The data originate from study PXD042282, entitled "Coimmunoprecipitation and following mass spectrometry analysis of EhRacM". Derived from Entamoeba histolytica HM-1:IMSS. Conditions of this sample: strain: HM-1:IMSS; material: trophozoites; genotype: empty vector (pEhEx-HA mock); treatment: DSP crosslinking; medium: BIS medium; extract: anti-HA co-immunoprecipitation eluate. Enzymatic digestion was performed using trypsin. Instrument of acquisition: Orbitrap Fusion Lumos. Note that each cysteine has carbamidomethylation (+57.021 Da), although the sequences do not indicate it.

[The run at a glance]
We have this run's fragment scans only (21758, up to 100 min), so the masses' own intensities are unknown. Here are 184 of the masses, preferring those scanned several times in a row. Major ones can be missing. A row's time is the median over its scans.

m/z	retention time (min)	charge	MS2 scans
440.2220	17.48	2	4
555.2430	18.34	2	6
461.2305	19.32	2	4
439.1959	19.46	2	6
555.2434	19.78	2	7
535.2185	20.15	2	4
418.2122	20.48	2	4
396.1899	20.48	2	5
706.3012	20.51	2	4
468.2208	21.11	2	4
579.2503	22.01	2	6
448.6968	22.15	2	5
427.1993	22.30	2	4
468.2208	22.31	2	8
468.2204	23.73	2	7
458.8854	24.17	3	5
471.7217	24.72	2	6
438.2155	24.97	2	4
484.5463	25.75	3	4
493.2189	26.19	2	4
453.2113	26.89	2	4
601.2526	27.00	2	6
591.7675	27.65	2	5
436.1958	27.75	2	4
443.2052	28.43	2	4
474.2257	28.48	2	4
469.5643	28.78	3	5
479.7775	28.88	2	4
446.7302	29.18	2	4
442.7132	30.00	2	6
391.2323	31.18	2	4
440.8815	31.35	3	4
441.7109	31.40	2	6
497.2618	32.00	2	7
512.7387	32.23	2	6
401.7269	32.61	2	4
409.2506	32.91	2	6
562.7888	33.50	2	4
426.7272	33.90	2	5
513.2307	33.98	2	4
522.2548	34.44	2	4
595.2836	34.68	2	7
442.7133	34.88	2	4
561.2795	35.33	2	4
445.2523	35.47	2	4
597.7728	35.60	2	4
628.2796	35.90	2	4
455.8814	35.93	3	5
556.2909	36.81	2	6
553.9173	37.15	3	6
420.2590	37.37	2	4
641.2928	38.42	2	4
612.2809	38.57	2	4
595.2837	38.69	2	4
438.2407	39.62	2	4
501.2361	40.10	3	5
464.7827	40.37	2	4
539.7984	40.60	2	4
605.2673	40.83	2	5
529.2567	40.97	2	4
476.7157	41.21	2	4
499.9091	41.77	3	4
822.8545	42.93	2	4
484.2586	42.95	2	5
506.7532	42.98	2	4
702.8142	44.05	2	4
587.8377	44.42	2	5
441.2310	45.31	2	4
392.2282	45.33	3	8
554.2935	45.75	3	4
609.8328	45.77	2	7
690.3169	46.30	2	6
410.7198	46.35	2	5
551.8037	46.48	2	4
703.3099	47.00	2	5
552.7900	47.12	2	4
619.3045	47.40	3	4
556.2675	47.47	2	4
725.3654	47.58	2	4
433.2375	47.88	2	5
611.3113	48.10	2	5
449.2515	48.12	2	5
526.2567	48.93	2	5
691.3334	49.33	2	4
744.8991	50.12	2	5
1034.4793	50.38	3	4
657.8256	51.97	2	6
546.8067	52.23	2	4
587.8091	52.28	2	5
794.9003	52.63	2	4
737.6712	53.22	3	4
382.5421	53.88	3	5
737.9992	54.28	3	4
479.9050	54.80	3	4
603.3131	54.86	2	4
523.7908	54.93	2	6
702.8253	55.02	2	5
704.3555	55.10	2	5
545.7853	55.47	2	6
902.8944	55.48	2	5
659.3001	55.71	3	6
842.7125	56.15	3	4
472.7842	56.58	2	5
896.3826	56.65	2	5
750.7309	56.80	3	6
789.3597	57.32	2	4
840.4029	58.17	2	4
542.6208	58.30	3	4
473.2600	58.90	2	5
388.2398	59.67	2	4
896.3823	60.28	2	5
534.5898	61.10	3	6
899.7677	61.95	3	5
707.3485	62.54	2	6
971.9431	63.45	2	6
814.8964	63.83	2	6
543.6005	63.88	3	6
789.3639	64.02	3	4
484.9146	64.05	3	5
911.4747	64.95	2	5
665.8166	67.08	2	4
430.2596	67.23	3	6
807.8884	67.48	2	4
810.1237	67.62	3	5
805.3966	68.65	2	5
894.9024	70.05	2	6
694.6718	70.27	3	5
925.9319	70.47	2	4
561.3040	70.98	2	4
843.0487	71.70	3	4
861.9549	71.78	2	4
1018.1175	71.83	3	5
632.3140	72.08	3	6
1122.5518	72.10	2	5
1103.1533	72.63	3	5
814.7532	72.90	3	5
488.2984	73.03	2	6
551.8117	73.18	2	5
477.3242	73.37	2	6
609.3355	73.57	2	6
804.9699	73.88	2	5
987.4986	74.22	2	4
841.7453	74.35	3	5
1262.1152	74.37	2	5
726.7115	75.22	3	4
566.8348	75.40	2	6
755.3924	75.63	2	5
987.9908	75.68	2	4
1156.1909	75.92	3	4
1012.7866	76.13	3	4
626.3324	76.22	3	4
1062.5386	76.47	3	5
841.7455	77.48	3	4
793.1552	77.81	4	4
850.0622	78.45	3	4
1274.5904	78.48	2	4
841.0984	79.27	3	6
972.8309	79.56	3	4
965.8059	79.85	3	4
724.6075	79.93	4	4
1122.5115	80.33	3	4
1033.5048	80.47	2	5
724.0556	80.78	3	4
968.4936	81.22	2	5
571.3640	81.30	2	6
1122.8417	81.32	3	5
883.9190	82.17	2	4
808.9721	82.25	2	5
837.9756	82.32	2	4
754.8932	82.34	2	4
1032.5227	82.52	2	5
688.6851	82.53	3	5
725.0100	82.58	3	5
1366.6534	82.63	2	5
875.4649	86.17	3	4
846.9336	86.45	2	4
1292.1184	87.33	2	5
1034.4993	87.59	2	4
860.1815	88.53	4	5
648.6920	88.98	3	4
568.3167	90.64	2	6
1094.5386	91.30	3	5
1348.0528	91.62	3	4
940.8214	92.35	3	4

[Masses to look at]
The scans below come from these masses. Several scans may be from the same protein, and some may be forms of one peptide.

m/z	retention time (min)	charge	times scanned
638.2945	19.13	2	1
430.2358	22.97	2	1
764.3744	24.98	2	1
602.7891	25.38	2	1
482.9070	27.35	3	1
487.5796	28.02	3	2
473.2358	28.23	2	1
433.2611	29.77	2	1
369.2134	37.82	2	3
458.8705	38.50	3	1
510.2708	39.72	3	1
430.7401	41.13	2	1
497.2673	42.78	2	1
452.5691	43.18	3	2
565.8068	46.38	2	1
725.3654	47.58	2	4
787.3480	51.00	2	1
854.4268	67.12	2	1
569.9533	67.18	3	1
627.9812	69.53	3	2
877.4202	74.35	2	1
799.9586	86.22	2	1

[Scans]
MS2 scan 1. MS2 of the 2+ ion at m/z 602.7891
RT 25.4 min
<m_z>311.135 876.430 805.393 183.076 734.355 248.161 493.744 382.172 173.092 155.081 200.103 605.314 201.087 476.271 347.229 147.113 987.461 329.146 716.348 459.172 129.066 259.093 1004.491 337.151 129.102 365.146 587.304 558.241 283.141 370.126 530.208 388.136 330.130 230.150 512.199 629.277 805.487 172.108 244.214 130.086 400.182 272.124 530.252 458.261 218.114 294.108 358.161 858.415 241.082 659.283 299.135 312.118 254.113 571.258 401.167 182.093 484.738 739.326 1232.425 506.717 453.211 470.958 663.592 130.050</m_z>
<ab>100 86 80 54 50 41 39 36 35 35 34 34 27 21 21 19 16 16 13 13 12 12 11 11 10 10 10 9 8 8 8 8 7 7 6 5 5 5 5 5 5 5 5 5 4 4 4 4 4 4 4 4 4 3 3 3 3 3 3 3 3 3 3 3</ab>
Likeliest peptide: EAQAAEEEVTK
Probability: 99%
Source protein: a variant or close relative of Calcium-regulated actin-bundling protein C-terminal domain-containing protein (EHI_004550, C4LYR5)
Peak assignments: 147.113 [y_1+] | 248.161 [y_2+] | 347.229 [y_3+] | 476.271 [y_4+] | 605.314 [y_5+] | 734.355 [y_6+] | 805.393 [y_7+] | 876.430 [y_8+] | 1004.491 [y_9+] | 201.087 [b_2+] | 329.146 [b_3+] | 400.182 [b_4+] | 129.102 [y_1-H2O+] | 130.086 [y_1-NH3+] | 230.150 [y_2-H2O+] | 458.261 [y_4-H2O+] | 587.304 [y_5-H2O+] | 716.348 [y_6-H2O+] | 858.415 [y_8-H2O+] | 987.461 [y_9-NH3+] | 493.744 [y_9-H2O++] | 183.076 [b_2-H2O+] | 311.135 [b_3-H2O+] | 312.118 [b_3-NH3+] | 382.172 [b_4-H2O+] | 453.211 [b_5-H2O+] | 173.092 [a_2+] | 172.108 [internal-AQ-CO] | 200.103 [internal-AQ] | 241.082 [internal-EE-H2O] | 254.113 [internal-AAE-H2O] | 259.093 [internal-EE] | 272.124 [internal-AAE] | 330.130 [internal-AEE] | 358.161 [internal-EEV] | 370.126 [internal-EEE-H2O] | 388.136 [internal-EEE] | 401.167 [internal-AAEE] | 459.172 [internal-AEEE]

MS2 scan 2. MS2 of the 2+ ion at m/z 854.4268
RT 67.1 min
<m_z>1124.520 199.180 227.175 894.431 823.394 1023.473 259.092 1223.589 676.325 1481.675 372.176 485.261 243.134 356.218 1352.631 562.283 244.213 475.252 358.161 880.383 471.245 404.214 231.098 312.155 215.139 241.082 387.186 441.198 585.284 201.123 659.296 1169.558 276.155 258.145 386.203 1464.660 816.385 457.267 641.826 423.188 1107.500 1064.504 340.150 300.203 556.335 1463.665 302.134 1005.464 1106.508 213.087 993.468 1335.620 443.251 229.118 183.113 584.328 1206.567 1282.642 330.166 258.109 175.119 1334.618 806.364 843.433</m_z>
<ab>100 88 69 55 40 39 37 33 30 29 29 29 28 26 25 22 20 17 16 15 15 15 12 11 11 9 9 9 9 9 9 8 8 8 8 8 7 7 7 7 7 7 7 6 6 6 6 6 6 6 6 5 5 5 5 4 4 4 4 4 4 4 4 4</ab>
Likeliest peptide: ILEEVTEAFNSAQEK
Probability: 99%
Source protein: a variant or close relative of Calcium-regulated actin-bundling protein C-terminal domain-containing protein (EHI_004550, C4LYR5)
Peak assignments: 276.155 [y_2+] | 404.214 [y_3+] | 475.252 [y_4+] | 562.283 [y_5+] | 676.325 [y_6+] | 823.394 [y_7+] | 894.431 [y_8+] | 1023.473 [y_9+] | 1124.520 [y_10+] | 1223.589 [y_11+] | 1352.631 [y_12+] | 1481.675 [y_13+] | 227.175 [b_2+] | 356.218 [b_3+] | 485.261 [b_4+] | 584.328 [b_5+] | 258.145 [y_2-H2O+] | 386.203 [y_3-H2O+] | 387.186 [y_3-NH3+] | 659.296 [y_6-NH3+] | 806.364 [y_7-NH3+] | 1005.464 [y_9-H2O+] | 1106.508 [y_10-H2O+] | 1107.500 [y_10-NH3+] | 1206.567 [y_11-NH3+] | 1334.618 [y_12-H2O+] | 1463.665 [y_13-H2O+] | 1464.660 [y_13-NH3+] | 199.180 [a_2+] | 457.267 [a_4+] | 556.335 [a_5+] | 183.113 [internal-VT-H2O] | 201.123 [internal-VT] | 213.087 [internal-TE-H2O] | 215.139 [internal-LE-CO] | 229.118 [internal-EV] | 231.098 [internal-TE] | 241.082 [internal-EE-H2O] | 243.134 [internal-LE] | 258.109 [internal-QE] | 259.092 [internal-EE] | 302.134 [internal-TEA] | 312.155 [internal-EVT-H2O] | 330.166 [internal-EVT] | 340.150 [internal-EEV-H2O] | 358.161 [internal-EEV] | 372.176 [internal-LEE] | 471.245 [internal-LEEV] | 1335.620 [y_12-H2O+ 13C]

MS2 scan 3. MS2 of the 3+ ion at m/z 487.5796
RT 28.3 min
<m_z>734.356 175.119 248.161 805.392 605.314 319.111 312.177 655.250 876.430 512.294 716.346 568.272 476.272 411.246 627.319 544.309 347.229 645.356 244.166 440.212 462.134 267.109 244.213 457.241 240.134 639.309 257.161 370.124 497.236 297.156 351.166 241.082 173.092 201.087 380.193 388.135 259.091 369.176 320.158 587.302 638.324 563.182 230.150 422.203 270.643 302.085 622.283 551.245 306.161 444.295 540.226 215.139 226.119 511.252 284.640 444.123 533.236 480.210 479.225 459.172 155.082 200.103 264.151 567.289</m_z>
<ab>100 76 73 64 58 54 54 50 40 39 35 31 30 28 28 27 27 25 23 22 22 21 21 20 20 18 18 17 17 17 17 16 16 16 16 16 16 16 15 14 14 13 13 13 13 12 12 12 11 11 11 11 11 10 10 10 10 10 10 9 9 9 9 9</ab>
Compared with scan 1, the neutral mass is about 256.15 Da heavier. Shared peaks include scan 1's y_2+, y_3+, y_4+, y_5+, y_6+, y_7+ and y_8+. Shifted by that mass: that scan's b_2+ to 457.241 (b_4+ here).
Likeliest peptide: QKEAQAAEEEVTK
Probability: 99%
Source protein: a variant or close relative of Calcium-regulated actin-bundling protein C-terminal domain-containing protein (EHI_004550, C4LYR5)
Peak assignments: 248.161 [y_2+] | 347.229 [y_3+] | 476.272 [y_4+] | 605.314 [y_5+] | 734.356 [y_6+] | 805.392 [y_7+] | 876.430 [y_8+] | 257.161 [b_2+] | 457.241 [b_4+] | 230.150 [y_2-H2O+] | 587.302 [y_5-H2O+] | 716.346 [y_6-H2O+] | 240.134 [b_2-NH3+] | 369.176 [b_3-NH3+] | 440.212 [b_4-NH3+] | 567.289 [b_5-H2O+] | 568.272 [b_5-NH3+] | 284.640 [b_5-NH3++] | 638.324 [b_6-H2O+] | 639.309 [b_6-NH3+] | 320.158 [b_6-NH3++] | 173.092 [internal-EA-CO] | 200.103 [internal-AQ] | 201.087 [internal-EA] | 241.082 [internal-EE-H2O] | 259.091 [internal-EE] | 370.124 [internal-EEE-H2O] | 388.135 [internal-EEE] | 459.172 [internal-AEEE]
Probably mixed in: HEICDYTGDKPK (3+, m/z 488.23): 244.166 [y_2+] | 267.109 [b_2+] | 380.193 [b_3+] | 540.226 [b_4+] | 544.309 [y_5+] | 645.356 [y_6+] | 655.250 [b_5+]

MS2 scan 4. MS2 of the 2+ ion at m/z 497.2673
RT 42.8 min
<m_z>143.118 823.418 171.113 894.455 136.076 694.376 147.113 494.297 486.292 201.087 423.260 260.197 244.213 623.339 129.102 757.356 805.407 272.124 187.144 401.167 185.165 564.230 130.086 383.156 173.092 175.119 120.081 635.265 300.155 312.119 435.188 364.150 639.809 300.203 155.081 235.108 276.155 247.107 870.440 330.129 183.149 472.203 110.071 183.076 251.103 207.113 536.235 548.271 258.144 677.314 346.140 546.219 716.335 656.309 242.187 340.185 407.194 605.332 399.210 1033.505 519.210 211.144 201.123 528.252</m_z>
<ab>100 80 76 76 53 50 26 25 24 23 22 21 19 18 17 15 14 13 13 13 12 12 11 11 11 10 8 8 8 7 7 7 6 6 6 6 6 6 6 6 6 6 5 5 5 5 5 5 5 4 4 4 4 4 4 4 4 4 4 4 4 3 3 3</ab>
Likeliest peptide: VAEAEAYLK
Probability: 99%
Source protein: a variant or close relative of Calcium-regulated actin-bundling protein C-terminal domain-containing protein (EHI_004550, C4LYR5)
Peak assignments: 147.113 [y_1+] | 260.197 [y_2+] | 423.260 [y_3+] | 494.297 [y_4+] | 623.339 [y_5+] | 694.376 [y_6+] | 823.418 [y_7+] | 894.455 [y_8+] | 171.113 [b_2+] | 300.155 [b_3+] | 129.102 [y_1-H2O+] | 130.086 [y_1-NH3+] | 242.187 [y_2-H2O+] | 605.332 [y_5-H2O+] | 805.407 [y_7-H2O+] | 143.118 [a_2+] | 173.092 [internal-AE-CO] | 183.076 [internal-AE-H2O] | 201.087 [internal-AE] | 207.113 [internal-AY-CO] | 235.108 [internal-AY] | 272.124 [internal-AEA] | 312.119 [internal-EAE-H2O] | 330.129 [internal-EAE] | 346.140 [internal-EAY-H2O] | 364.150 [internal-EAY] | 401.167 [internal-AEAE] | 435.188 [internal-AEAY] | 136.076 [Y immonium]
Probably mixed in: VLQNYITQESHR (3+, m/z 496.59): 175.119 [y_1+] | 399.210 [y_3+] | 528.252 [y_4+] | 656.309 [y_5+] | 757.356 [y_6+] | 870.440 [y_7+] | 1033.505 [y_8+]

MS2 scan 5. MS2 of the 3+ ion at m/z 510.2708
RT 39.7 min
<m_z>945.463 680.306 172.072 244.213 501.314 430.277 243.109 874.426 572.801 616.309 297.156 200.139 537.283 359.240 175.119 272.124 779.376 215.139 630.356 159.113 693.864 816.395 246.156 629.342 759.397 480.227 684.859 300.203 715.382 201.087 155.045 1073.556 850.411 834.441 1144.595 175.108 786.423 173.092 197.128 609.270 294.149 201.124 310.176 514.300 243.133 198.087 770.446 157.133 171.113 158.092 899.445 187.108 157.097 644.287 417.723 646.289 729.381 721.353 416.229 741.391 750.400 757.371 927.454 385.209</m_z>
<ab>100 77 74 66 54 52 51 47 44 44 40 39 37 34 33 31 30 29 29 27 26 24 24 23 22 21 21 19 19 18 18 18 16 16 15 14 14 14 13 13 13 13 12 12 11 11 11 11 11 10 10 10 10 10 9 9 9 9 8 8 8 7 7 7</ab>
Likeliest peptide: AAEIAKADEEAAIAR
Probability: 99%
Source protein: Calcium-regulated actin-bundling protein C-terminal domain-containing protein (EHI_004550, C4LYR5)
Peak assignments: 175.119 [y_1+] | 246.156 [y_2+] | 359.240 [y_3+] | 430.277 [y_4+] | 501.314 [y_5+] | 630.356 [y_6+] | 759.397 [y_7+] | 874.426 [y_8+] | 945.463 [y_9+] | 1073.556 [y_10+] | 537.283 [y_10++] | 1144.595 [y_11+] | 572.801 [y_11++] | 629.342 [y_12++] | 693.864 [y_13++] | 729.381 [y_14++] | 272.124 [b_3+] | 385.209 [b_4+] | 899.445 [b_9+] | 158.092 [y_1-NH3+] | 741.391 [y_7-H2O+] | 927.454 [y_9-H2O+] | 684.859 [y_13-H2O++] | 173.092 [internal-AE-CO] | 200.139 [internal-AK] | 201.087 [internal-AE] | 215.139 [internal-EI-CO] | 243.133 [internal-EI]
Probably mixed in: GNAVAEWM[+15.9949]K (2+, m/z 511.24): 172.072 [b_2+] | 243.109 [b_3+] | 294.149 [y_2+] | 480.227 [y_3+] | 609.270 [y_4+] | 680.306 [y_5+] | 779.376 [y_6+] | 850.411 [y_7+]

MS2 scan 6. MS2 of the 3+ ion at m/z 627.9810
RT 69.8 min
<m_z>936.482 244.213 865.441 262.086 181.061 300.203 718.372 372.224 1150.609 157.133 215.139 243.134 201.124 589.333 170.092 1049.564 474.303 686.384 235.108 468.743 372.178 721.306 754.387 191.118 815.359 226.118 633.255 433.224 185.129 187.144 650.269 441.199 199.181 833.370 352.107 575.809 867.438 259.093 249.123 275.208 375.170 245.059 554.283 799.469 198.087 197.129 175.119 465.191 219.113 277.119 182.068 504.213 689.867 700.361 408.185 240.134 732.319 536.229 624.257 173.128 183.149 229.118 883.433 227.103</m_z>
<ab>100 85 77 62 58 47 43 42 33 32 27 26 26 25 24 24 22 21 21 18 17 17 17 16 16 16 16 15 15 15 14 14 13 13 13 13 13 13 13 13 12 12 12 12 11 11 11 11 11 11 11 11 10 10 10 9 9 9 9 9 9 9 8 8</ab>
Likeliest peptide: NM[+15.9949]LEEVTIAFEDAQKK
Probability: 99%
Source protein: Calcium-regulated actin-bundling protein C-terminal domain-containing protein (EHI_004550, C4LYR5)
Peak assignments: 275.208 [y_2+] | 474.303 [y_4+] | 589.333 [y_5+] | 718.372 [y_6+] | 865.441 [y_7+] | 433.224 [y_7++] | 936.482 [y_8+] | 468.743 [y_8++] | 1049.564 [y_9+] | 1150.609 [y_10+] | 575.809 [y_10++] | 689.867 [y_12++] | 754.387 [y_13++] | 262.086 [b_2+] | 375.170 [b_3+] | 504.213 [b_4+] | 633.255 [b_5+] | 732.319 [b_6+] | 833.370 [b_7+] | 700.361 [y_6-H2O+] | 198.087 [b_2-CH4SO+] | 245.059 [b_2-NH3+] | 815.359 [b_7-H2O+] | 157.133 [internal-IA-CO] | 173.128 [internal-VT-CO] | 185.129 [internal-IA] | 187.144 [internal-TI-CO] | 191.118 [internal-AF-CO] | 197.129 [internal-TI-H2O] | 201.124 [internal-VT] | 215.139 [internal-TI] | 219.113 [internal-AF] | 229.118 [internal-EV] | 243.134 [internal-LE] | 249.123 [internal-FE-CO] | 259.093 [internal-EE] | 277.119 [internal-FE] | 372.178 [internal-LEE]

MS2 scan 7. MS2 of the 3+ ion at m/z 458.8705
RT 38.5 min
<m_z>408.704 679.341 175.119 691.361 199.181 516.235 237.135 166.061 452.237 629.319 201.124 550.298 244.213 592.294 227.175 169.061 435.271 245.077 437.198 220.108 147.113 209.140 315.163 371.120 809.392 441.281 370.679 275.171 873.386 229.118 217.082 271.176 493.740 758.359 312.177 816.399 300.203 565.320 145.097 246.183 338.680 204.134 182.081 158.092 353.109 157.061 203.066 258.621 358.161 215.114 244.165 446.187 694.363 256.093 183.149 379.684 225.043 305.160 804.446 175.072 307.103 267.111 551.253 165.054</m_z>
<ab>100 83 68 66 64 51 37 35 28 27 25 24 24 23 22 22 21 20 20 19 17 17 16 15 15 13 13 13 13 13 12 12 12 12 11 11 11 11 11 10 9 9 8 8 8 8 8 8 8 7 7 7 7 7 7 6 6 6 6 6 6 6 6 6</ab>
Likeliest peptide: EGSDLDELGM[+15.9949]HR
Probability: 99%
Source protein: Calcium-regulated actin-bundling protein C-terminal domain-containing protein (EHI_004550, C4LYR5)
Peak assignments: 175.119 [y_1+] | 312.177 [y_2+] | 516.235 [y_4+] | 258.621 [y_4++] | 629.319 [y_5+] | 315.163 [y_5++] | 758.359 [y_6+] | 379.684 [y_6++] | 873.386 [y_7+] | 437.198 [y_7++] | 493.740 [y_8++] | 551.253 [y_9++] | 158.092 [y_1-NH3+] | 452.237 [y_4-CH4SO+] | 565.320 [y_5-CH4SO+] | 694.363 [y_6-CH4SO+] | 370.679 [y_6-H2O++] | 809.392 [y_7-CH4SO+] | 169.061 [b_2-H2O+] | 256.093 [b_3-H2O+] | 371.120 [b_4-H2O+] | 358.161 [internal-LDE]

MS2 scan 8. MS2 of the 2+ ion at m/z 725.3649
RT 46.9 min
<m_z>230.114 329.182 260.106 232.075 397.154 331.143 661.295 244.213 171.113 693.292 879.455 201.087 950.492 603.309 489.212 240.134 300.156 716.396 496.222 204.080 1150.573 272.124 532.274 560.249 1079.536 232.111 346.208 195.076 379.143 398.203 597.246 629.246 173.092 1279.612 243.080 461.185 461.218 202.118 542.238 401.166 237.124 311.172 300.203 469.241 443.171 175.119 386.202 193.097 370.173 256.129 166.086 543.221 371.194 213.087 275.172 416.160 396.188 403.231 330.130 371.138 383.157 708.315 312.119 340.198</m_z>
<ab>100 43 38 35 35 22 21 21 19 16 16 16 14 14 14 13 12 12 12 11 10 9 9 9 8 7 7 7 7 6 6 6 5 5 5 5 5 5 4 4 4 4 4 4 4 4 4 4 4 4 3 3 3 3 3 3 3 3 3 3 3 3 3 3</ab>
Likeliest peptide: VAEAEAYLAEQQK
Probability: 99%
Source protein: a variant or close relative of Calcium-regulated actin-bundling protein C-terminal domain-containing protein (EHI_004550, C4LYR5)
Peak assignments: 275.172 [y_2+] | 403.231 [y_3+] | 532.274 [y_4+] | 603.309 [y_5+] | 716.396 [y_6+] | 879.455 [y_7+] | 950.492 [y_8+] | 1079.536 [y_9+] | 1150.573 [y_10+] | 1279.612 [y_11+] | 171.113 [b_2+] | 300.156 [b_3+] | 371.194 [b_4+] | 386.202 [y_3-NH3+]

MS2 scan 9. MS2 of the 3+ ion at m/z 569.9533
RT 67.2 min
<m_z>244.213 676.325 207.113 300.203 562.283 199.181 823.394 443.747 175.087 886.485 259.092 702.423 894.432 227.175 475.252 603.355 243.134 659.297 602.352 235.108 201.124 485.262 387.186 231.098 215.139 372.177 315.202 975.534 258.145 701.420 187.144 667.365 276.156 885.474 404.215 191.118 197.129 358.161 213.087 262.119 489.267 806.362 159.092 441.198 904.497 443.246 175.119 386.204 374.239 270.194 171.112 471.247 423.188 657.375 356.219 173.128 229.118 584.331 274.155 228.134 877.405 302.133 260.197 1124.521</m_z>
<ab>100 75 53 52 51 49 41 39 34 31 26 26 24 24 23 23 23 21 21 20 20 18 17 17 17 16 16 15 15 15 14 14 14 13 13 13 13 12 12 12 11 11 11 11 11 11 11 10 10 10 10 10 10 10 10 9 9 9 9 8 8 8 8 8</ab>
Same neutral mass as scan 2, at another charge and at about the same time. The peaks in common include scan 2's y_2+, y_3+, y_4+, y_5+, y_6+, y_7+, y_8+ and y_10+.
Likeliest peptide: ILEEVTEAFNSAQEK
Probability: 99%
Source protein: a variant or close relative of Calcium-regulated actin-bundling protein C-terminal domain-containing protein (EHI_004550, C4LYR5)
Peak assignments: 276.156 [y_2+] | 404.215 [y_3+] | 475.252 [y_4+] | 562.283 [y_5+] | 676.325 [y_6+] | 823.394 [y_7+] | 894.432 [y_8+] | 1124.521 [y_10+] | 227.175 [b_2+] | 356.219 [b_3+] | 485.262 [b_4+] | 584.331 [b_5+] | 258.145 [y_2-H2O+] | 386.204 [y_3-H2O+] | 387.186 [y_3-NH3+] | 659.297 [y_6-NH3+] | 806.362 [y_7-NH3+] | 877.405 [y_8-NH3+] | 667.365 [b_6-H2O+] | 199.181 [a_2+] | 302.133 [internal-TEA] | 358.161 [internal-EEV] | 372.177 [internal-LEE] | 471.247 [internal-LEEV]

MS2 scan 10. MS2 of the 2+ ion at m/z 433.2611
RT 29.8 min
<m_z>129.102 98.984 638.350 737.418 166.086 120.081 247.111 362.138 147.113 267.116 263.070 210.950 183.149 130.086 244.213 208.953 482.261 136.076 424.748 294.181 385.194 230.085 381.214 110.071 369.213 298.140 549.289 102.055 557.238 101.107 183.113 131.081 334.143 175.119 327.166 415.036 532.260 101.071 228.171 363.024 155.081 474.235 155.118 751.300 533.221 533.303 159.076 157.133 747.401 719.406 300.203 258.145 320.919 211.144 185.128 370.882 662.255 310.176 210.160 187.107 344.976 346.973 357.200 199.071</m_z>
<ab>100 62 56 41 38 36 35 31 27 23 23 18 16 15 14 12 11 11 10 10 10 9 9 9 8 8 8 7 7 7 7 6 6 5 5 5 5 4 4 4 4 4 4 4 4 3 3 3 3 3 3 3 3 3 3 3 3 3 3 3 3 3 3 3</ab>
Likeliest peptide: KVGVTSFK
Probability: 99%
Source protein: Calcium-regulated actin-bundling protein C-terminal domain-containing protein (EHI_004550, C4LYR5)
Peak assignments: 147.113 [y_1+] | 294.181 [y_2+] | 381.214 [y_3+] | 482.261 [y_4+] | 638.350 [y_6+] | 737.418 [y_7+] | 369.213 [y_7++] | 228.171 [b_2+] | 719.406 [b_7+] | 129.102 [y_1-H2O+] | 130.086 [y_1-NH3+] | 210.160 [b_2-H2O+] | 211.144 [b_2-NH3+] | 101.107 [a_1+] | 424.748 [p-NH3++] | 258.145 [internal-GVT] | 120.081 [F immonium]

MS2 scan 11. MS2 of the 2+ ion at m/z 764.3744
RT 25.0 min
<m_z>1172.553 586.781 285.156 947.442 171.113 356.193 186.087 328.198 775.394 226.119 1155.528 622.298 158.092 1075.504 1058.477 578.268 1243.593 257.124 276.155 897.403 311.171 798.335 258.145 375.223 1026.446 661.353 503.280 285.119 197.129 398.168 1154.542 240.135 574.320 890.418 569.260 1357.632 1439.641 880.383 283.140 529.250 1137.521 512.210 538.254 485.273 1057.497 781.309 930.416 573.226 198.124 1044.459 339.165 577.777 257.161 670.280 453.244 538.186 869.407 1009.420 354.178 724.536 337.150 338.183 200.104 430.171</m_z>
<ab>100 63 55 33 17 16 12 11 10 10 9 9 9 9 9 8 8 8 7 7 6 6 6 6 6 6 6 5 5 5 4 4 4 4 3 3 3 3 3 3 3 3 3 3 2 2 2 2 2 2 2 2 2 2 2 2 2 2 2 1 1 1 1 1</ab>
Likeliest peptide: VANAPQGDNSAQVEK
Probability: 99%
Source protein: a variant or close relative of Calcium-regulated actin-bundling protein C-terminal domain-containing protein (EHI_004550, C4LYR5)
Peak assignments: 276.155 [y_2+] | 375.223 [y_3+] | 503.280 [y_4+] | 574.320 [y_5+] | 661.353 [y_6+] | 775.394 [y_7+] | 890.418 [y_8+] | 947.442 [y_9+] | 1075.504 [y_10+] | 538.254 [y_10++] | 1172.553 [y_11+] | 586.781 [y_11++] | 1243.593 [y_12+] | 622.298 [y_12++] | 1357.632 [y_13+] | 171.113 [b_2+] | 285.156 [b_3+] | 356.193 [b_4+] | 453.244 [b_5+] | 258.145 [y_2-H2O+] | 485.273 [y_4-H2O+] | 930.416 [y_9-NH3+] | 1057.497 [y_10-H2O+] | 1058.477 [y_10-NH3+] | 529.250 [y_10-H2O++] | 1154.542 [y_11-H2O+] | 1155.528 [y_11-NH3+] | 577.777 [y_11-H2O++] | 578.268 [y_11-NH3++] | 338.183 [b_4-H2O+] | 339.165 [b_4-NH3+] | 257.161 [a_3+] | 328.198 [a_4+] | 158.092 [internal-AN-CO] | 186.087 [internal-AN] | 198.124 [internal-PQ-CO] | 200.104 [internal-AQ] | 226.119 [internal-PQ] | 257.124 [internal-ANA] | 283.140 [internal-NAP] | 354.178 [internal-ANAP] | 398.168 [internal-PQGD] | 512.210 [internal-PQGDN]

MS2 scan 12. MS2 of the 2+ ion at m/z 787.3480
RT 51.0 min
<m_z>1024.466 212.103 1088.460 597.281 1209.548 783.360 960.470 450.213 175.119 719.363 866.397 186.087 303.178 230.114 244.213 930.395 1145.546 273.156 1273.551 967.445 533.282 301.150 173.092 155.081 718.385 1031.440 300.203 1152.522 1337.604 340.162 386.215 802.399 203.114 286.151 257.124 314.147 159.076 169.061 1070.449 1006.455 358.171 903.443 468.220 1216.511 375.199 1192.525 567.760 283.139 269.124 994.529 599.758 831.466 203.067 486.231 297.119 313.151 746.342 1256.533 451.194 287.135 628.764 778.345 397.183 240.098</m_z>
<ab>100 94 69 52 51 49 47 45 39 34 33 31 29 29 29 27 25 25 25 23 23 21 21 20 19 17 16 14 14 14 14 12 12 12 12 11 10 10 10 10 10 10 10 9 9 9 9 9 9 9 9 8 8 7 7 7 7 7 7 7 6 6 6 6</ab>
Likeliest peptide: ATGAGQGTM[+15.9949]WFM[+15.9949]QR
Probability: 99%
Source protein: a variant or close relative of Calcium-regulated actin-bundling protein C-terminal domain-containing protein (EHI_004550, C4LYR5)
Peak assignments: 175.119 [y_1+] | 303.178 [y_2+] | 450.213 [y_3+] | 597.281 [y_4+] | 783.360 [y_5+] | 930.395 [y_6+] | 1031.440 [y_7+] | 1088.460 [y_8+] | 1273.551 [y_10+] | 173.092 [b_2+] | 230.114 [b_3+] | 301.150 [b_4+] | 358.171 [b_5+] | 486.231 [b_6+] | 286.151 [y_2-NH3+] | 386.215 [y_3-CH4SO+] | 533.282 [y_4-CH4SO+] | 719.363 [y_5-CH4SO+] | 866.397 [y_6-CH4SO+] | 967.445 [y_7-CH4SO+] | 1024.466 [y_8-CH4SO+] | 1070.449 [y_8-H2O+] | 1152.522 [y_9-CH4SO+] | 599.758 [y_9-H2O++] | 1209.548 [y_10-CH4SO+] | 628.764 [y_10-NH3++] | 1337.604 [y_12-CH4SO+] | 155.081 [b_2-H2O+] | 212.103 [b_3-H2O+] | 283.139 [b_4-H2O+] | 340.162 [b_5-H2O+] | 468.220 [b_6-H2O+] | 273.156 [a_4+] | 778.345 [p-H2O++] | 159.076 [internal-TG] | 186.087 [internal-GQ] | 257.124 [internal-AGQ] | 269.124 [internal-QGT-H2O] | 287.135 [internal-QGT] | 314.147 [internal-GAGQ]

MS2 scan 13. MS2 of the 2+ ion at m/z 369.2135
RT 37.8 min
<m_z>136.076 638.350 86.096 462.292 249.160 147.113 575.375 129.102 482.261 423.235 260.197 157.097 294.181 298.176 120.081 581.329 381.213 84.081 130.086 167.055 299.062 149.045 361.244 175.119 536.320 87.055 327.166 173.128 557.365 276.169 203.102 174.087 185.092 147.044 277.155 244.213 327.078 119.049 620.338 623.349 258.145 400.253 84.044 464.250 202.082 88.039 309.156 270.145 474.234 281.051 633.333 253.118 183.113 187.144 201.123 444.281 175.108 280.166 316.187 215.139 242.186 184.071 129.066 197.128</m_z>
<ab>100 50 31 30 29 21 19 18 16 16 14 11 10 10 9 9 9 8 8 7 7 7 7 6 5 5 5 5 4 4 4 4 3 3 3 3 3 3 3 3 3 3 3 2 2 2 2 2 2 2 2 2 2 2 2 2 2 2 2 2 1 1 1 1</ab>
Against scan 10, the neutral mass is about 128.10 Da lighter. Shared peaks include scan 10's y_1+, y_2+, y_3+, y_4+ and y_6+.
Likeliest peptide: VGVTSFK
Probability: 99%
Source protein: Calcium-regulated actin-bundling protein C-terminal domain-containing protein (EHI_004550, C4LYR5)
Peak assignments: 147.113 [y_1+] | 294.181 [y_2+] | 381.213 [y_3+] | 482.261 [y_4+] | 581.329 [y_5+] | 638.350 [y_6+] | 157.097 [b_2+] | 130.086 [y_1-NH3+] | 276.169 [y_2-H2O+] | 277.155 [y_2-NH3+] | 464.250 [y_4-H2O+] | 620.338 [y_6-H2O+] | 129.102 [a_2+] | 258.145 [internal-GVT] | 84.081 [K-NH3 immonium] | 120.081 [F immonium]

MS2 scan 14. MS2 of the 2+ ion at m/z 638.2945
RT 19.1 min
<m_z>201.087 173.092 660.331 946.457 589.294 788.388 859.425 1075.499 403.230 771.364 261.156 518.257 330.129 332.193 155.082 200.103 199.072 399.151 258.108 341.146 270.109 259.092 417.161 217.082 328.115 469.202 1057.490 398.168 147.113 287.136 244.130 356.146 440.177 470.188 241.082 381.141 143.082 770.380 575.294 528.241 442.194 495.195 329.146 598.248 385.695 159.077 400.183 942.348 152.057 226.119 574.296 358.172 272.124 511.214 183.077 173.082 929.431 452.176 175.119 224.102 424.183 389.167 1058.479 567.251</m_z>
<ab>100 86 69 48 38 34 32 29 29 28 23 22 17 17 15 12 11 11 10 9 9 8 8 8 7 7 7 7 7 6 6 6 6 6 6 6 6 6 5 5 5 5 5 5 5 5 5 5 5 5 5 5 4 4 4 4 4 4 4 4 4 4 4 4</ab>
Likeliest peptide: AEESAQAADAANK
Probability: 99%
Source protein: Calcium-regulated actin-bundling protein C-terminal domain-containing protein (EHI_004550, C4LYR5)
Peak assignments: 147.113 [y_1+] | 261.156 [y_2+] | 332.193 [y_3+] | 403.230 [y_4+] | 518.257 [y_5+] | 589.294 [y_6+] | 660.331 [y_7+] | 788.388 [y_8+] | 859.425 [y_9+] | 946.457 [y_10+] | 1075.499 [y_11+] | 201.087 [b_2+] | 330.129 [b_3+] | 417.161 [b_4+] | 244.130 [y_2-NH3+] | 770.380 [y_8-H2O+] | 771.364 [y_8-NH3+] | 385.695 [y_8-H2O++] | 929.431 [y_10-NH3+] | 1057.490 [y_11-H2O+] | 1058.479 [y_11-NH3+] | 183.077 [b_2-H2O+] | 399.151 [b_4-H2O+] | 470.188 [b_5-H2O+] | 598.248 [b_6-H2O+] | 173.092 [a_2+] | 389.167 [a_4+] | 143.082 [internal-AA] | 159.077 [internal-SA] | 199.072 [internal-ES-H2O] | 200.103 [internal-AQ] | 217.082 [internal-ES] | 241.082 [internal-EE-H2O] | 258.108 [internal-AAD] | 259.092 [internal-EE] | 287.136 [internal-SAQ] | 329.146 [internal-AADA] | 358.172 [internal-SAQA]

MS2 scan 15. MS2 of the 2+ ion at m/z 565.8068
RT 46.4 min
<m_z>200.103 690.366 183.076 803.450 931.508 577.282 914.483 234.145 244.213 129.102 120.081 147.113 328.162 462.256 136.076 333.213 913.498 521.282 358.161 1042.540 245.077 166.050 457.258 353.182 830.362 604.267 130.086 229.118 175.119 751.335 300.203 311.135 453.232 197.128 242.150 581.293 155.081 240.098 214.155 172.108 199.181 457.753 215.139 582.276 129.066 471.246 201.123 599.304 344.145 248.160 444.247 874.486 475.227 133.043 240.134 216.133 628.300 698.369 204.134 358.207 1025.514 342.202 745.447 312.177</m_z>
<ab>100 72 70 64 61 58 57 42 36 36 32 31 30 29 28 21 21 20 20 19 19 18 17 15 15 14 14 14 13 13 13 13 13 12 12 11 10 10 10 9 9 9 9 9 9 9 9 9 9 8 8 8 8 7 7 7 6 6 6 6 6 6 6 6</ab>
Likeliest peptide: AQQLLDEVSK
Probability: 99%
Source protein: a variant or close relative of Calcium-regulated actin-bundling protein C-terminal domain-containing protein (EHI_004550, C4LYR5)
Peak assignments: 147.113 [y_1+] | 234.145 [y_2+] | 333.213 [y_3+] | 462.256 [y_4+] | 577.282 [y_5+] | 690.366 [y_6+] | 803.450 [y_7+] | 931.508 [y_8+] | 200.103 [b_2+] | 328.162 [b_3+] | 129.102 [y_1-H2O+] | 130.086 [y_1-NH3+] | 216.133 [y_2-H2O+] | 444.247 [y_4-H2O+] | 913.498 [y_8-H2O+] | 914.483 [y_8-NH3+] | 457.258 [y_8-H2O++] | 1042.540 [y_9-NH3+] | 521.282 [y_9-H2O++] | 183.076 [b_2-NH3+] | 311.135 [b_3-NH3+] | 172.108 [a_2+] | 201.123 [internal-LD-CO] | 214.155 [internal-QL-CO] | 229.118 [internal-LD] | 242.150 [internal-QL] | 245.077 [internal-DE] | 342.202 [internal-LLD] | 344.145 [internal-DEV] | 358.161 [internal-LDE] | 471.246 [internal-LLDE]
Probably mixed in: SDVREENIFENGER (3+, m/z 565.26): 175.119 [y_1+] | 475.227 [y_4+] | 604.267 [y_5+] | 751.335 [y_6+] | 830.362 [b_7+]

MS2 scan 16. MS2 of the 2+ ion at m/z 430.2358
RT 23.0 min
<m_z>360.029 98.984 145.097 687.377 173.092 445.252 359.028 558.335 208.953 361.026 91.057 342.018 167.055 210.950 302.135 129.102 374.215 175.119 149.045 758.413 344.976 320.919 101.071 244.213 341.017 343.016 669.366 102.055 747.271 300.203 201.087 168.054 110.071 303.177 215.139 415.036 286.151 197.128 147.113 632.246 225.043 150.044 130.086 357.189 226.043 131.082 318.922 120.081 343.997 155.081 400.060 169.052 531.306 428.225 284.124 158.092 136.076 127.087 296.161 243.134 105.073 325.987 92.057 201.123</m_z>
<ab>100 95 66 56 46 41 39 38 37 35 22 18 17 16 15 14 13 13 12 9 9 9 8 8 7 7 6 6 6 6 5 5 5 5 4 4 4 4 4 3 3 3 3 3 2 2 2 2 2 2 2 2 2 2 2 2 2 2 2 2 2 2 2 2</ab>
Likeliest peptide: TAELAAQR
Probability: 99%
Source protein: Calcium-regulated actin-bundling protein C-terminal domain-containing protein (EHI_004550, C4LYR5)
Peak assignments: 175.119 [y_1+] | 303.177 [y_2+] | 374.215 [y_3+] | 445.252 [y_4+] | 558.335 [y_5+] | 687.377 [y_6+] | 758.413 [y_7+] | 173.092 [b_2+] | 302.135 [b_3+] | 158.092 [y_1-NH3+] | 286.151 [y_2-NH3+] | 357.189 [y_3-NH3+] | 428.225 [y_4-NH3+] | 669.366 [y_6-H2O+] | 155.081 [b_2-H2O+] | 284.124 [b_3-H2O+] | 145.097 [a_2+] | 101.071 [Q immonium] | 102.055 [E immonium]

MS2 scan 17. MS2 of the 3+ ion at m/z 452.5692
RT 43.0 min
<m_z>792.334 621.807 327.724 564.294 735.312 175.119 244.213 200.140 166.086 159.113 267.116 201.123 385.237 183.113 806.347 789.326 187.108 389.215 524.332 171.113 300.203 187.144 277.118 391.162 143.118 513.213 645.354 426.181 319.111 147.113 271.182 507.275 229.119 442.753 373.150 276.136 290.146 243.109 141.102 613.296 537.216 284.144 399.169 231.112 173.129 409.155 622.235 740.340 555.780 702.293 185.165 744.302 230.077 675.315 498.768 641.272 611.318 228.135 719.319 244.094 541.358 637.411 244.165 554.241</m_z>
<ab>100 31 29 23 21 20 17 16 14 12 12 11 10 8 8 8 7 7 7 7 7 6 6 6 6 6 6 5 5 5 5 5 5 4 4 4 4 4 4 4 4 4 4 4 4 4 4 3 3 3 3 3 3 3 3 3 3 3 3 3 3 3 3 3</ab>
Likeliest peptide: LDNEDDLPLRR
Probability: 99%
Source protein: a variant or close relative of Calcium-regulated actin-bundling protein C-terminal domain-containing protein (EHI_004550, C4LYR5)
Peak assignments: 175.119 [y_1+] | 541.358 [y_4+] | 271.182 [y_4++] | 327.724 [y_5++] | 385.237 [y_6++] | 442.753 [y_7++] | 507.275 [y_8++] | 564.294 [y_9++] | 621.807 [y_10++] | 229.119 [b_2+] | 524.332 [y_4-NH3+] | 637.411 [y_5-NH3+] | 555.780 [y_9-NH3++] | 613.296 [y_10-NH3++] | 201.123 [a_2+]

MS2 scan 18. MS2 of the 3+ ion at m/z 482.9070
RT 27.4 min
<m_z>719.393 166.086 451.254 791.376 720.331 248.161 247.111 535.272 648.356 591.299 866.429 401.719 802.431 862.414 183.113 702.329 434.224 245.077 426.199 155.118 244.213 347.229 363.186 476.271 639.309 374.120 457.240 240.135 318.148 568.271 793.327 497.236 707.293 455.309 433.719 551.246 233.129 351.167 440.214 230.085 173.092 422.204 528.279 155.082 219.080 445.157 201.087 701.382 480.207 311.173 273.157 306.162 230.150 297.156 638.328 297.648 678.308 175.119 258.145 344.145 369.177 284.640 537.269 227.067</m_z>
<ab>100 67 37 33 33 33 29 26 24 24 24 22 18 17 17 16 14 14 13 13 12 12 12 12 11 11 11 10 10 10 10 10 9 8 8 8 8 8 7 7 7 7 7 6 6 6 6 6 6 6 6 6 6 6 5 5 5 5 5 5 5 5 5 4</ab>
Likeliest peptide: QKEAQAAEDEVTK
Probability: 99%
Source protein: Calcium-regulated actin-bundling protein C-terminal domain-containing protein (EHI_004550, C4LYR5)
Peak assignments: 248.161 [y_2+] | 347.229 [y_3+] | 476.271 [y_4+] | 591.299 [y_5+] | 791.376 [y_7+] | 862.414 [y_8+] | 457.240 [b_4+] | 230.150 [y_2-H2O+] | 702.329 [y_6-H2O+] | 240.135 [b_2-NH3+] | 369.177 [b_3-NH3+] | 440.214 [b_4-NH3+] | 568.271 [b_5-NH3+] | 284.640 [b_5-NH3++] | 638.328 [b_6-H2O+] | 639.309 [b_6-NH3+] | 344.145 [internal-DEV] | 374.120 [internal-EDE] | 445.157 [internal-AEDE]
Probably mixed in: VM[+15.9949]ALTASEK (2+, m/z 483.25): 247.111 [b_2+] | 318.148 [b_3+] | 363.186 [y_3+] | 434.224 [y_4+] | 535.272 [y_5+] | 648.356 [y_6+] | 719.393 [y_7+] | 866.429 [y_8+]

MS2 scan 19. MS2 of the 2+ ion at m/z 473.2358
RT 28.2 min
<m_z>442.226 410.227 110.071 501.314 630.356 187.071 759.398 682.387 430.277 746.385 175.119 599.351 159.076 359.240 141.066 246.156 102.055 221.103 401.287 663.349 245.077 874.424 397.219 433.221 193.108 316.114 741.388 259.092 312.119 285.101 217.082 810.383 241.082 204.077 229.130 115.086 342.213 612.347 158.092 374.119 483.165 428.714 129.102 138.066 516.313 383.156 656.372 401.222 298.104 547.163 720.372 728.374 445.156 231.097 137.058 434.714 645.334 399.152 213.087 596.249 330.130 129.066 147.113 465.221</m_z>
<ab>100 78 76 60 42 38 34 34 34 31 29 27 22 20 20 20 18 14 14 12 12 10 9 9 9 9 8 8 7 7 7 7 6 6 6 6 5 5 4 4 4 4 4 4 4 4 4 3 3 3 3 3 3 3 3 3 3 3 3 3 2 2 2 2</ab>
Compared with scan 5, this peptide measures about 583.33 Da lighter. Shared peaks include that scan's y_1+, y_2+, y_3+, y_4+, y_5+, y_6+, y_7+ and y_8+. Moved by the same mass: scan 5's b_9+ to 316.114 (b_3+ here).
Likeliest peptide: ADEEAAIAR
Probability: 99%
Source protein: Calcium-regulated actin-bundling protein C-terminal domain-containing protein (EHI_004550, C4LYR5)
Peak assignments: 175.119 [y_1+] | 246.156 [y_2+] | 359.240 [y_3+] | 430.277 [y_4+] | 501.314 [y_5+] | 630.356 [y_6+] | 759.398 [y_7+] | 874.424 [y_8+] | 187.071 [b_2+] | 316.114 [b_3+] | 445.156 [b_4+] | 158.092 [y_1-NH3+] | 229.130 [y_2-NH3+] | 342.213 [y_3-NH3+] | 612.347 [y_6-H2O+] | 741.388 [y_7-H2O+] | 428.714 [y_8-H2O++] | 298.104 [b_3-H2O+] | 159.076 [a_2+] | 312.119 [internal-EEA-H2O] | 330.130 [internal-EEA] | 374.119 [internal-DEE] | 102.055 [E immonium]
Probably mixed in: HM[+15.9949]M[+15.9949]DLLR (2+, m/z 474.23): 285.101 [b_2+] | 401.287 [y_3+] | 516.313 [y_4+] | 547.163 [b_4+] | 663.349 [y_5+] | 810.383 [y_6+]

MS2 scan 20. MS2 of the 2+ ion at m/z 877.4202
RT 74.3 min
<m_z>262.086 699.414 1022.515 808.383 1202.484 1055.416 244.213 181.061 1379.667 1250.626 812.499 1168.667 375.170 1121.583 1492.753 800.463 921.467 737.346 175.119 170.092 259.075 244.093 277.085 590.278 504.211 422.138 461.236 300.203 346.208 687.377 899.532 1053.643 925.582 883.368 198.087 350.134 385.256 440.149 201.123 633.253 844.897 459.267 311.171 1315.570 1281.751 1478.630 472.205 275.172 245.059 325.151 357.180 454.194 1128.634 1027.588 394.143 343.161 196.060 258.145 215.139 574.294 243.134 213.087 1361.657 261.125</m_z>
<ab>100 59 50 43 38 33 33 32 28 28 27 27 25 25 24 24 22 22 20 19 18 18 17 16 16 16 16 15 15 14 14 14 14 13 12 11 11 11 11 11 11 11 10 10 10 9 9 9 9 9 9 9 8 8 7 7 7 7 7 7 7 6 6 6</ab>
Compared with scan 6, this peptide measures about 128.10 Da lighter. Shared peaks include scan 6's b_2+, b_3+, b_4+ and b_5+. Shifted by that mass: scan 6's y_4+ to 346.208 (y_3+ here), y_5+ to 461.236 (y_4+ here), y_6+ to 590.278 (y_5+ here), y_7+ to 737.346 (y_6+ here), y_8+ to 808.383 (y_7+ here).
Likeliest peptide: NM[+15.9949]LEEVTIAFEDAQK
Probability: 99%
Source protein: Calcium-regulated actin-bundling protein C-terminal domain-containing protein (EHI_004550, C4LYR5)
Peak assignments: 275.172 [y_2+] | 346.208 [y_3+] | 461.236 [y_4+] | 590.278 [y_5+] | 737.346 [y_6+] | 808.383 [y_7+] | 921.467 [y_8+] | 1022.515 [y_9+] | 1121.583 [y_10+] | 1250.626 [y_11+] | 1379.667 [y_12+] | 1492.753 [y_13+] | 262.086 [b_2+] | 375.170 [b_3+] | 504.211 [b_4+] | 633.253 [b_5+] | 258.145 [y_2-NH3+] | 1361.657 [y_12-H2O+] | 198.087 [b_2-CH4SO+] | 245.059 [b_2-NH3+] | 311.171 [b_3-CH4SO+] | 201.123 [internal-VT] | 215.139 [internal-TI] | 243.134 [internal-LE] | 261.125 [internal-M[+15.9949]L]

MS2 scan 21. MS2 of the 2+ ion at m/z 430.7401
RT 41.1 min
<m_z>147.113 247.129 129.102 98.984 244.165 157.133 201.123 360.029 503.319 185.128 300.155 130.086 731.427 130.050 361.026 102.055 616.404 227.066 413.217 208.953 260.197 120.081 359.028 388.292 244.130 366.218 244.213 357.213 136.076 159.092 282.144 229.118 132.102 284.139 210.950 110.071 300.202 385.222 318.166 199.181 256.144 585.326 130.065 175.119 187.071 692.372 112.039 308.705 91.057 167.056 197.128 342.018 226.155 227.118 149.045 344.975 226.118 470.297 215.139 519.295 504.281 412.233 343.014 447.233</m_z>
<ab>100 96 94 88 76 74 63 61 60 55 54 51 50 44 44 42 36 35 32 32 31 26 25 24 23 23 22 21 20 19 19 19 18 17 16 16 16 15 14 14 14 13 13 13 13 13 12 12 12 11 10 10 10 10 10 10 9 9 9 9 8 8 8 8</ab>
Likeliest peptide: [+42.0106]-SDLDKLK
Probability: 90%
Alternative assignments: EDIDIKK (prob. 5%)
Different peptides fit this precursor.
Source protein: a variant or close relative of Calcium-regulated actin-bundling protein C-terminal domain-containing protein (EHI_004550, C4LYR5)
Peak assignments (first sequence): 147.113 [y_1+] | 260.197 [y_2+] | 388.292 [y_3+] | 503.319 [y_4+] | 616.404 [y_5+] | 308.705 [y_5++] | 731.427 [y_6+] | 366.218 [y_6++] | 130.050 [b_1+] | 129.102 [y_1-H2O+] | 130.086 [y_1-NH3+] | 357.213 [y_6-H2O++] | 227.066 [b_2-H2O+] | 102.055 [a_1+] | 470.297 [internal-LDKL]

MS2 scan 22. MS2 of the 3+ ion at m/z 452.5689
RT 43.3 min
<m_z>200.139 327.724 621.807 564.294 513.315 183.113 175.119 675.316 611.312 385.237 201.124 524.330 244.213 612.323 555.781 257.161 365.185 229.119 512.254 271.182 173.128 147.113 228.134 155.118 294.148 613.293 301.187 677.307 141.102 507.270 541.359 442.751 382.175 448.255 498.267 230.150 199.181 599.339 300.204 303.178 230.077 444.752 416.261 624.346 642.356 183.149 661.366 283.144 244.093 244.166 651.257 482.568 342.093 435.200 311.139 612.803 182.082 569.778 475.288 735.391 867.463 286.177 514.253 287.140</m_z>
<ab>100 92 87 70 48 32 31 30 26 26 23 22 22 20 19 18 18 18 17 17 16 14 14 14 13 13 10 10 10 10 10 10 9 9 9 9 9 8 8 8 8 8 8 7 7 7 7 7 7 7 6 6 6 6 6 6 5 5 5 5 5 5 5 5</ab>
Same precursor as scan 17 and at about the same time. The peaks in common include that scan's y_4+, y_4++, y_5++, y_6++, y_7++, y_8++, y_9++ and y_10++.
Likeliest peptide: LDNEDDLPLRR
Probability: 99%
Source protein: a variant or close relative of Calcium-regulated actin-bundling protein C-terminal domain-containing protein (EHI_004550, C4LYR5)
Peak assignments: 175.119 [y_1+] | 541.359 [y_4+] | 271.182 [y_4++] | 327.724 [y_5++] | 385.237 [y_6++] | 442.751 [y_7++] | 507.270 [y_8++] | 564.294 [y_9++] | 621.807 [y_10++] | 229.119 [b_2+] | 524.330 [y_4-NH3+] | 867.463 [y_7-NH3+] | 498.267 [y_8-H2O++] | 555.781 [y_9-NH3++] | 612.803 [y_10-H2O++] | 613.293 [y_10-NH3++] | 201.124 [a_2+] | 230.077 [internal-DN] | 244.093 [internal-NE]
Probably mixed in: IKEEVIEPIQR (3+, m/z 451.93): 303.178 [y_2+] | 416.261 [y_3+] | 513.315 [y_4+] | 599.339 [b_5+] | 642.356 [y_5+]

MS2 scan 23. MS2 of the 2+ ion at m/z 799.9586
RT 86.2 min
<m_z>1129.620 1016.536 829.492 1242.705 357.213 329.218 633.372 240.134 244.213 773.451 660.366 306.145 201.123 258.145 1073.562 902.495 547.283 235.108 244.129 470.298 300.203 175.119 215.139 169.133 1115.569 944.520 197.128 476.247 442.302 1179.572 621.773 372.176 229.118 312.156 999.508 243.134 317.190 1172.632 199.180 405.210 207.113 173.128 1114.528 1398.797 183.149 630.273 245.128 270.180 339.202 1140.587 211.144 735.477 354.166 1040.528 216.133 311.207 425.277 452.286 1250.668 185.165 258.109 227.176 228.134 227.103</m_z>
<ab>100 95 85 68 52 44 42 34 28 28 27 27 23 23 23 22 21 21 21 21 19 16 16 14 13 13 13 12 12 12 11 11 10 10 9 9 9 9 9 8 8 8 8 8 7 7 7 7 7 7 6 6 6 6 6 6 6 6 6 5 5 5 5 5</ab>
Likeliest peptide: LSGVIINEILAATER
Probability: 99%
Source protein: Exportin-T (EHI_029040, C4M4W8)
Peak assignments: 175.119 [y_1+] | 405.210 [y_3+] | 476.247 [y_4+] | 547.283 [y_5+] | 660.366 [y_6+] | 773.451 [y_7+] | 902.495 [y_8+] | 1016.536 [y_9+] | 1129.620 [y_10+] | 1242.705 [y_11+] | 1398.797 [y_13+] | 201.123 [b_2+] | 258.145 [b_3+] | 357.213 [b_4+] | 470.298 [b_5+] | 999.508 [y_9-NH3+] | 240.134 [b_3-H2O+] | 339.202 [b_4-H2O+] | 452.286 [b_5-H2O+] | 173.128 [a_2+] | 329.218 [a_4+] | 442.302 [a_5+] | 199.180 [internal-II-CO] | 215.139 [internal-EI-CO] | 227.176 [internal-II] | 228.134 [internal-IN] | 243.134 [internal-EI] | 244.129 [internal-SGV] | 270.180 [internal-GVI]

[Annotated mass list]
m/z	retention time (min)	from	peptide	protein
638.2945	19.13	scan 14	AEESAQAADAANK	Calcium-regulated actin-bundling protein C-terminal domain-containing protein (C4LYR5)
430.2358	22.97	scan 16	TAELAAQR	Calcium-regulated actin-bundling protein C-terminal domain-containing protein (C4LYR5)
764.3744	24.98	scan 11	VANAPQGDNSAQVEK	a variant or close relative of Calcium-regulated actin-bundling protein C-terminal domain-containing protein (C4LYR5)
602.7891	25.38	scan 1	EAQAAEEEVTK	a variant or close relative of Calcium-regulated actin-bundling protein C-terminal domain-containing protein (C4LYR5)
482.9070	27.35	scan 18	QKEAQAAEDEVTK	Calcium-regulated actin-bundling protein C-terminal domain-containing protein (C4LYR5)
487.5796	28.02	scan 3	QKEAQAAEEEVTK	a variant or close relative of Calcium-regulated actin-bundling protein C-terminal domain-containing protein (C4LYR5)
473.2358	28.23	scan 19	ADEEAAIAR	Calcium-regulated actin-bundling protein C-terminal domain-containing protein (C4LYR5)
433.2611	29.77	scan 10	KVGVTSFK	Calcium-regulated actin-bundling protein C-terminal domain-containing protein (C4LYR5)
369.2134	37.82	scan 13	VGVTSFK	Calcium-regulated actin-bundling protein C-terminal domain-containing protein (C4LYR5)
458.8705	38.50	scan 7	EGSDLDELGM[+15.9949]HR	Calcium-regulated actin-bundling protein C-terminal domain-containing protein (C4LYR5)
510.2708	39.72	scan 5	AAEIAKADEEAAIAR	Calcium-regulated actin-bundling protein C-terminal domain-containing protein (C4LYR5)
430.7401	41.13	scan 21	[+42.0106]-SDLDKLK	a variant or close relative of Calcium-regulated actin-bundling protein C-terminal domain-containing protein (C4LYR5)
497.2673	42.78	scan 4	VAEAEAYLK	a variant or close relative of Calcium-regulated actin-bundling protein C-terminal domain-containing protein (C4LYR5)
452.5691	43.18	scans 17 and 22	LDNEDDLPLRR	a variant or close relative of Calcium-regulated actin-bundling protein C-terminal domain-containing protein (C4LYR5)
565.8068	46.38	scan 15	AQQLLDEVSK	a variant or close relative of Calcium-regulated actin-bundling protein C-terminal domain-containing protein (C4LYR5)
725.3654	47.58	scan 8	VAEAEAYLAEQQK	a variant or close relative of Calcium-regulated actin-bundling protein C-terminal domain-containing protein (C4LYR5)
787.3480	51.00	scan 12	ATGAGQGTM[+15.9949]WFM[+15.9949]QR	a variant or close relative of Calcium-regulated actin-bundling protein C-terminal domain-containing protein (C4LYR5)
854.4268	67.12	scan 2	ILEEVTEAFNSAQEK	a variant or close relative of Calcium-regulated actin-bundling protein C-terminal domain-containing protein (C4LYR5)
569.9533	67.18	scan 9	ILEEVTEAFNSAQEK	a variant or close relative of Calcium-regulated actin-bundling protein C-terminal domain-containing protein (C4LYR5)
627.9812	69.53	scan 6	NM[+15.9949]LEEVTIAFEDAQKK	Calcium-regulated actin-bundling protein C-terminal domain-containing protein (C4LYR5)
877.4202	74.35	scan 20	NM[+15.9949]LEEVTIAFEDAQK	Calcium-regulated actin-bundling protein C-terminal domain-containing protein (C4LYR5)
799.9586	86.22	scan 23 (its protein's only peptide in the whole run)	LSGVIINEILAATER	Exportin-T (C4M4W8) (rests on one peptide)

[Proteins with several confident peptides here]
- Scans 1, 2, 3, 4, 5, 6, 7, 8, 9, 10, 11, 12, 13, 14, 15, 16, 17, 18, 19, 20, 21 and 22: 20 peptides of Calcium-regulated actin-bundling protein C-terminal domain-containing protein (EHI_004550, C4LYR5) or of its close relatives.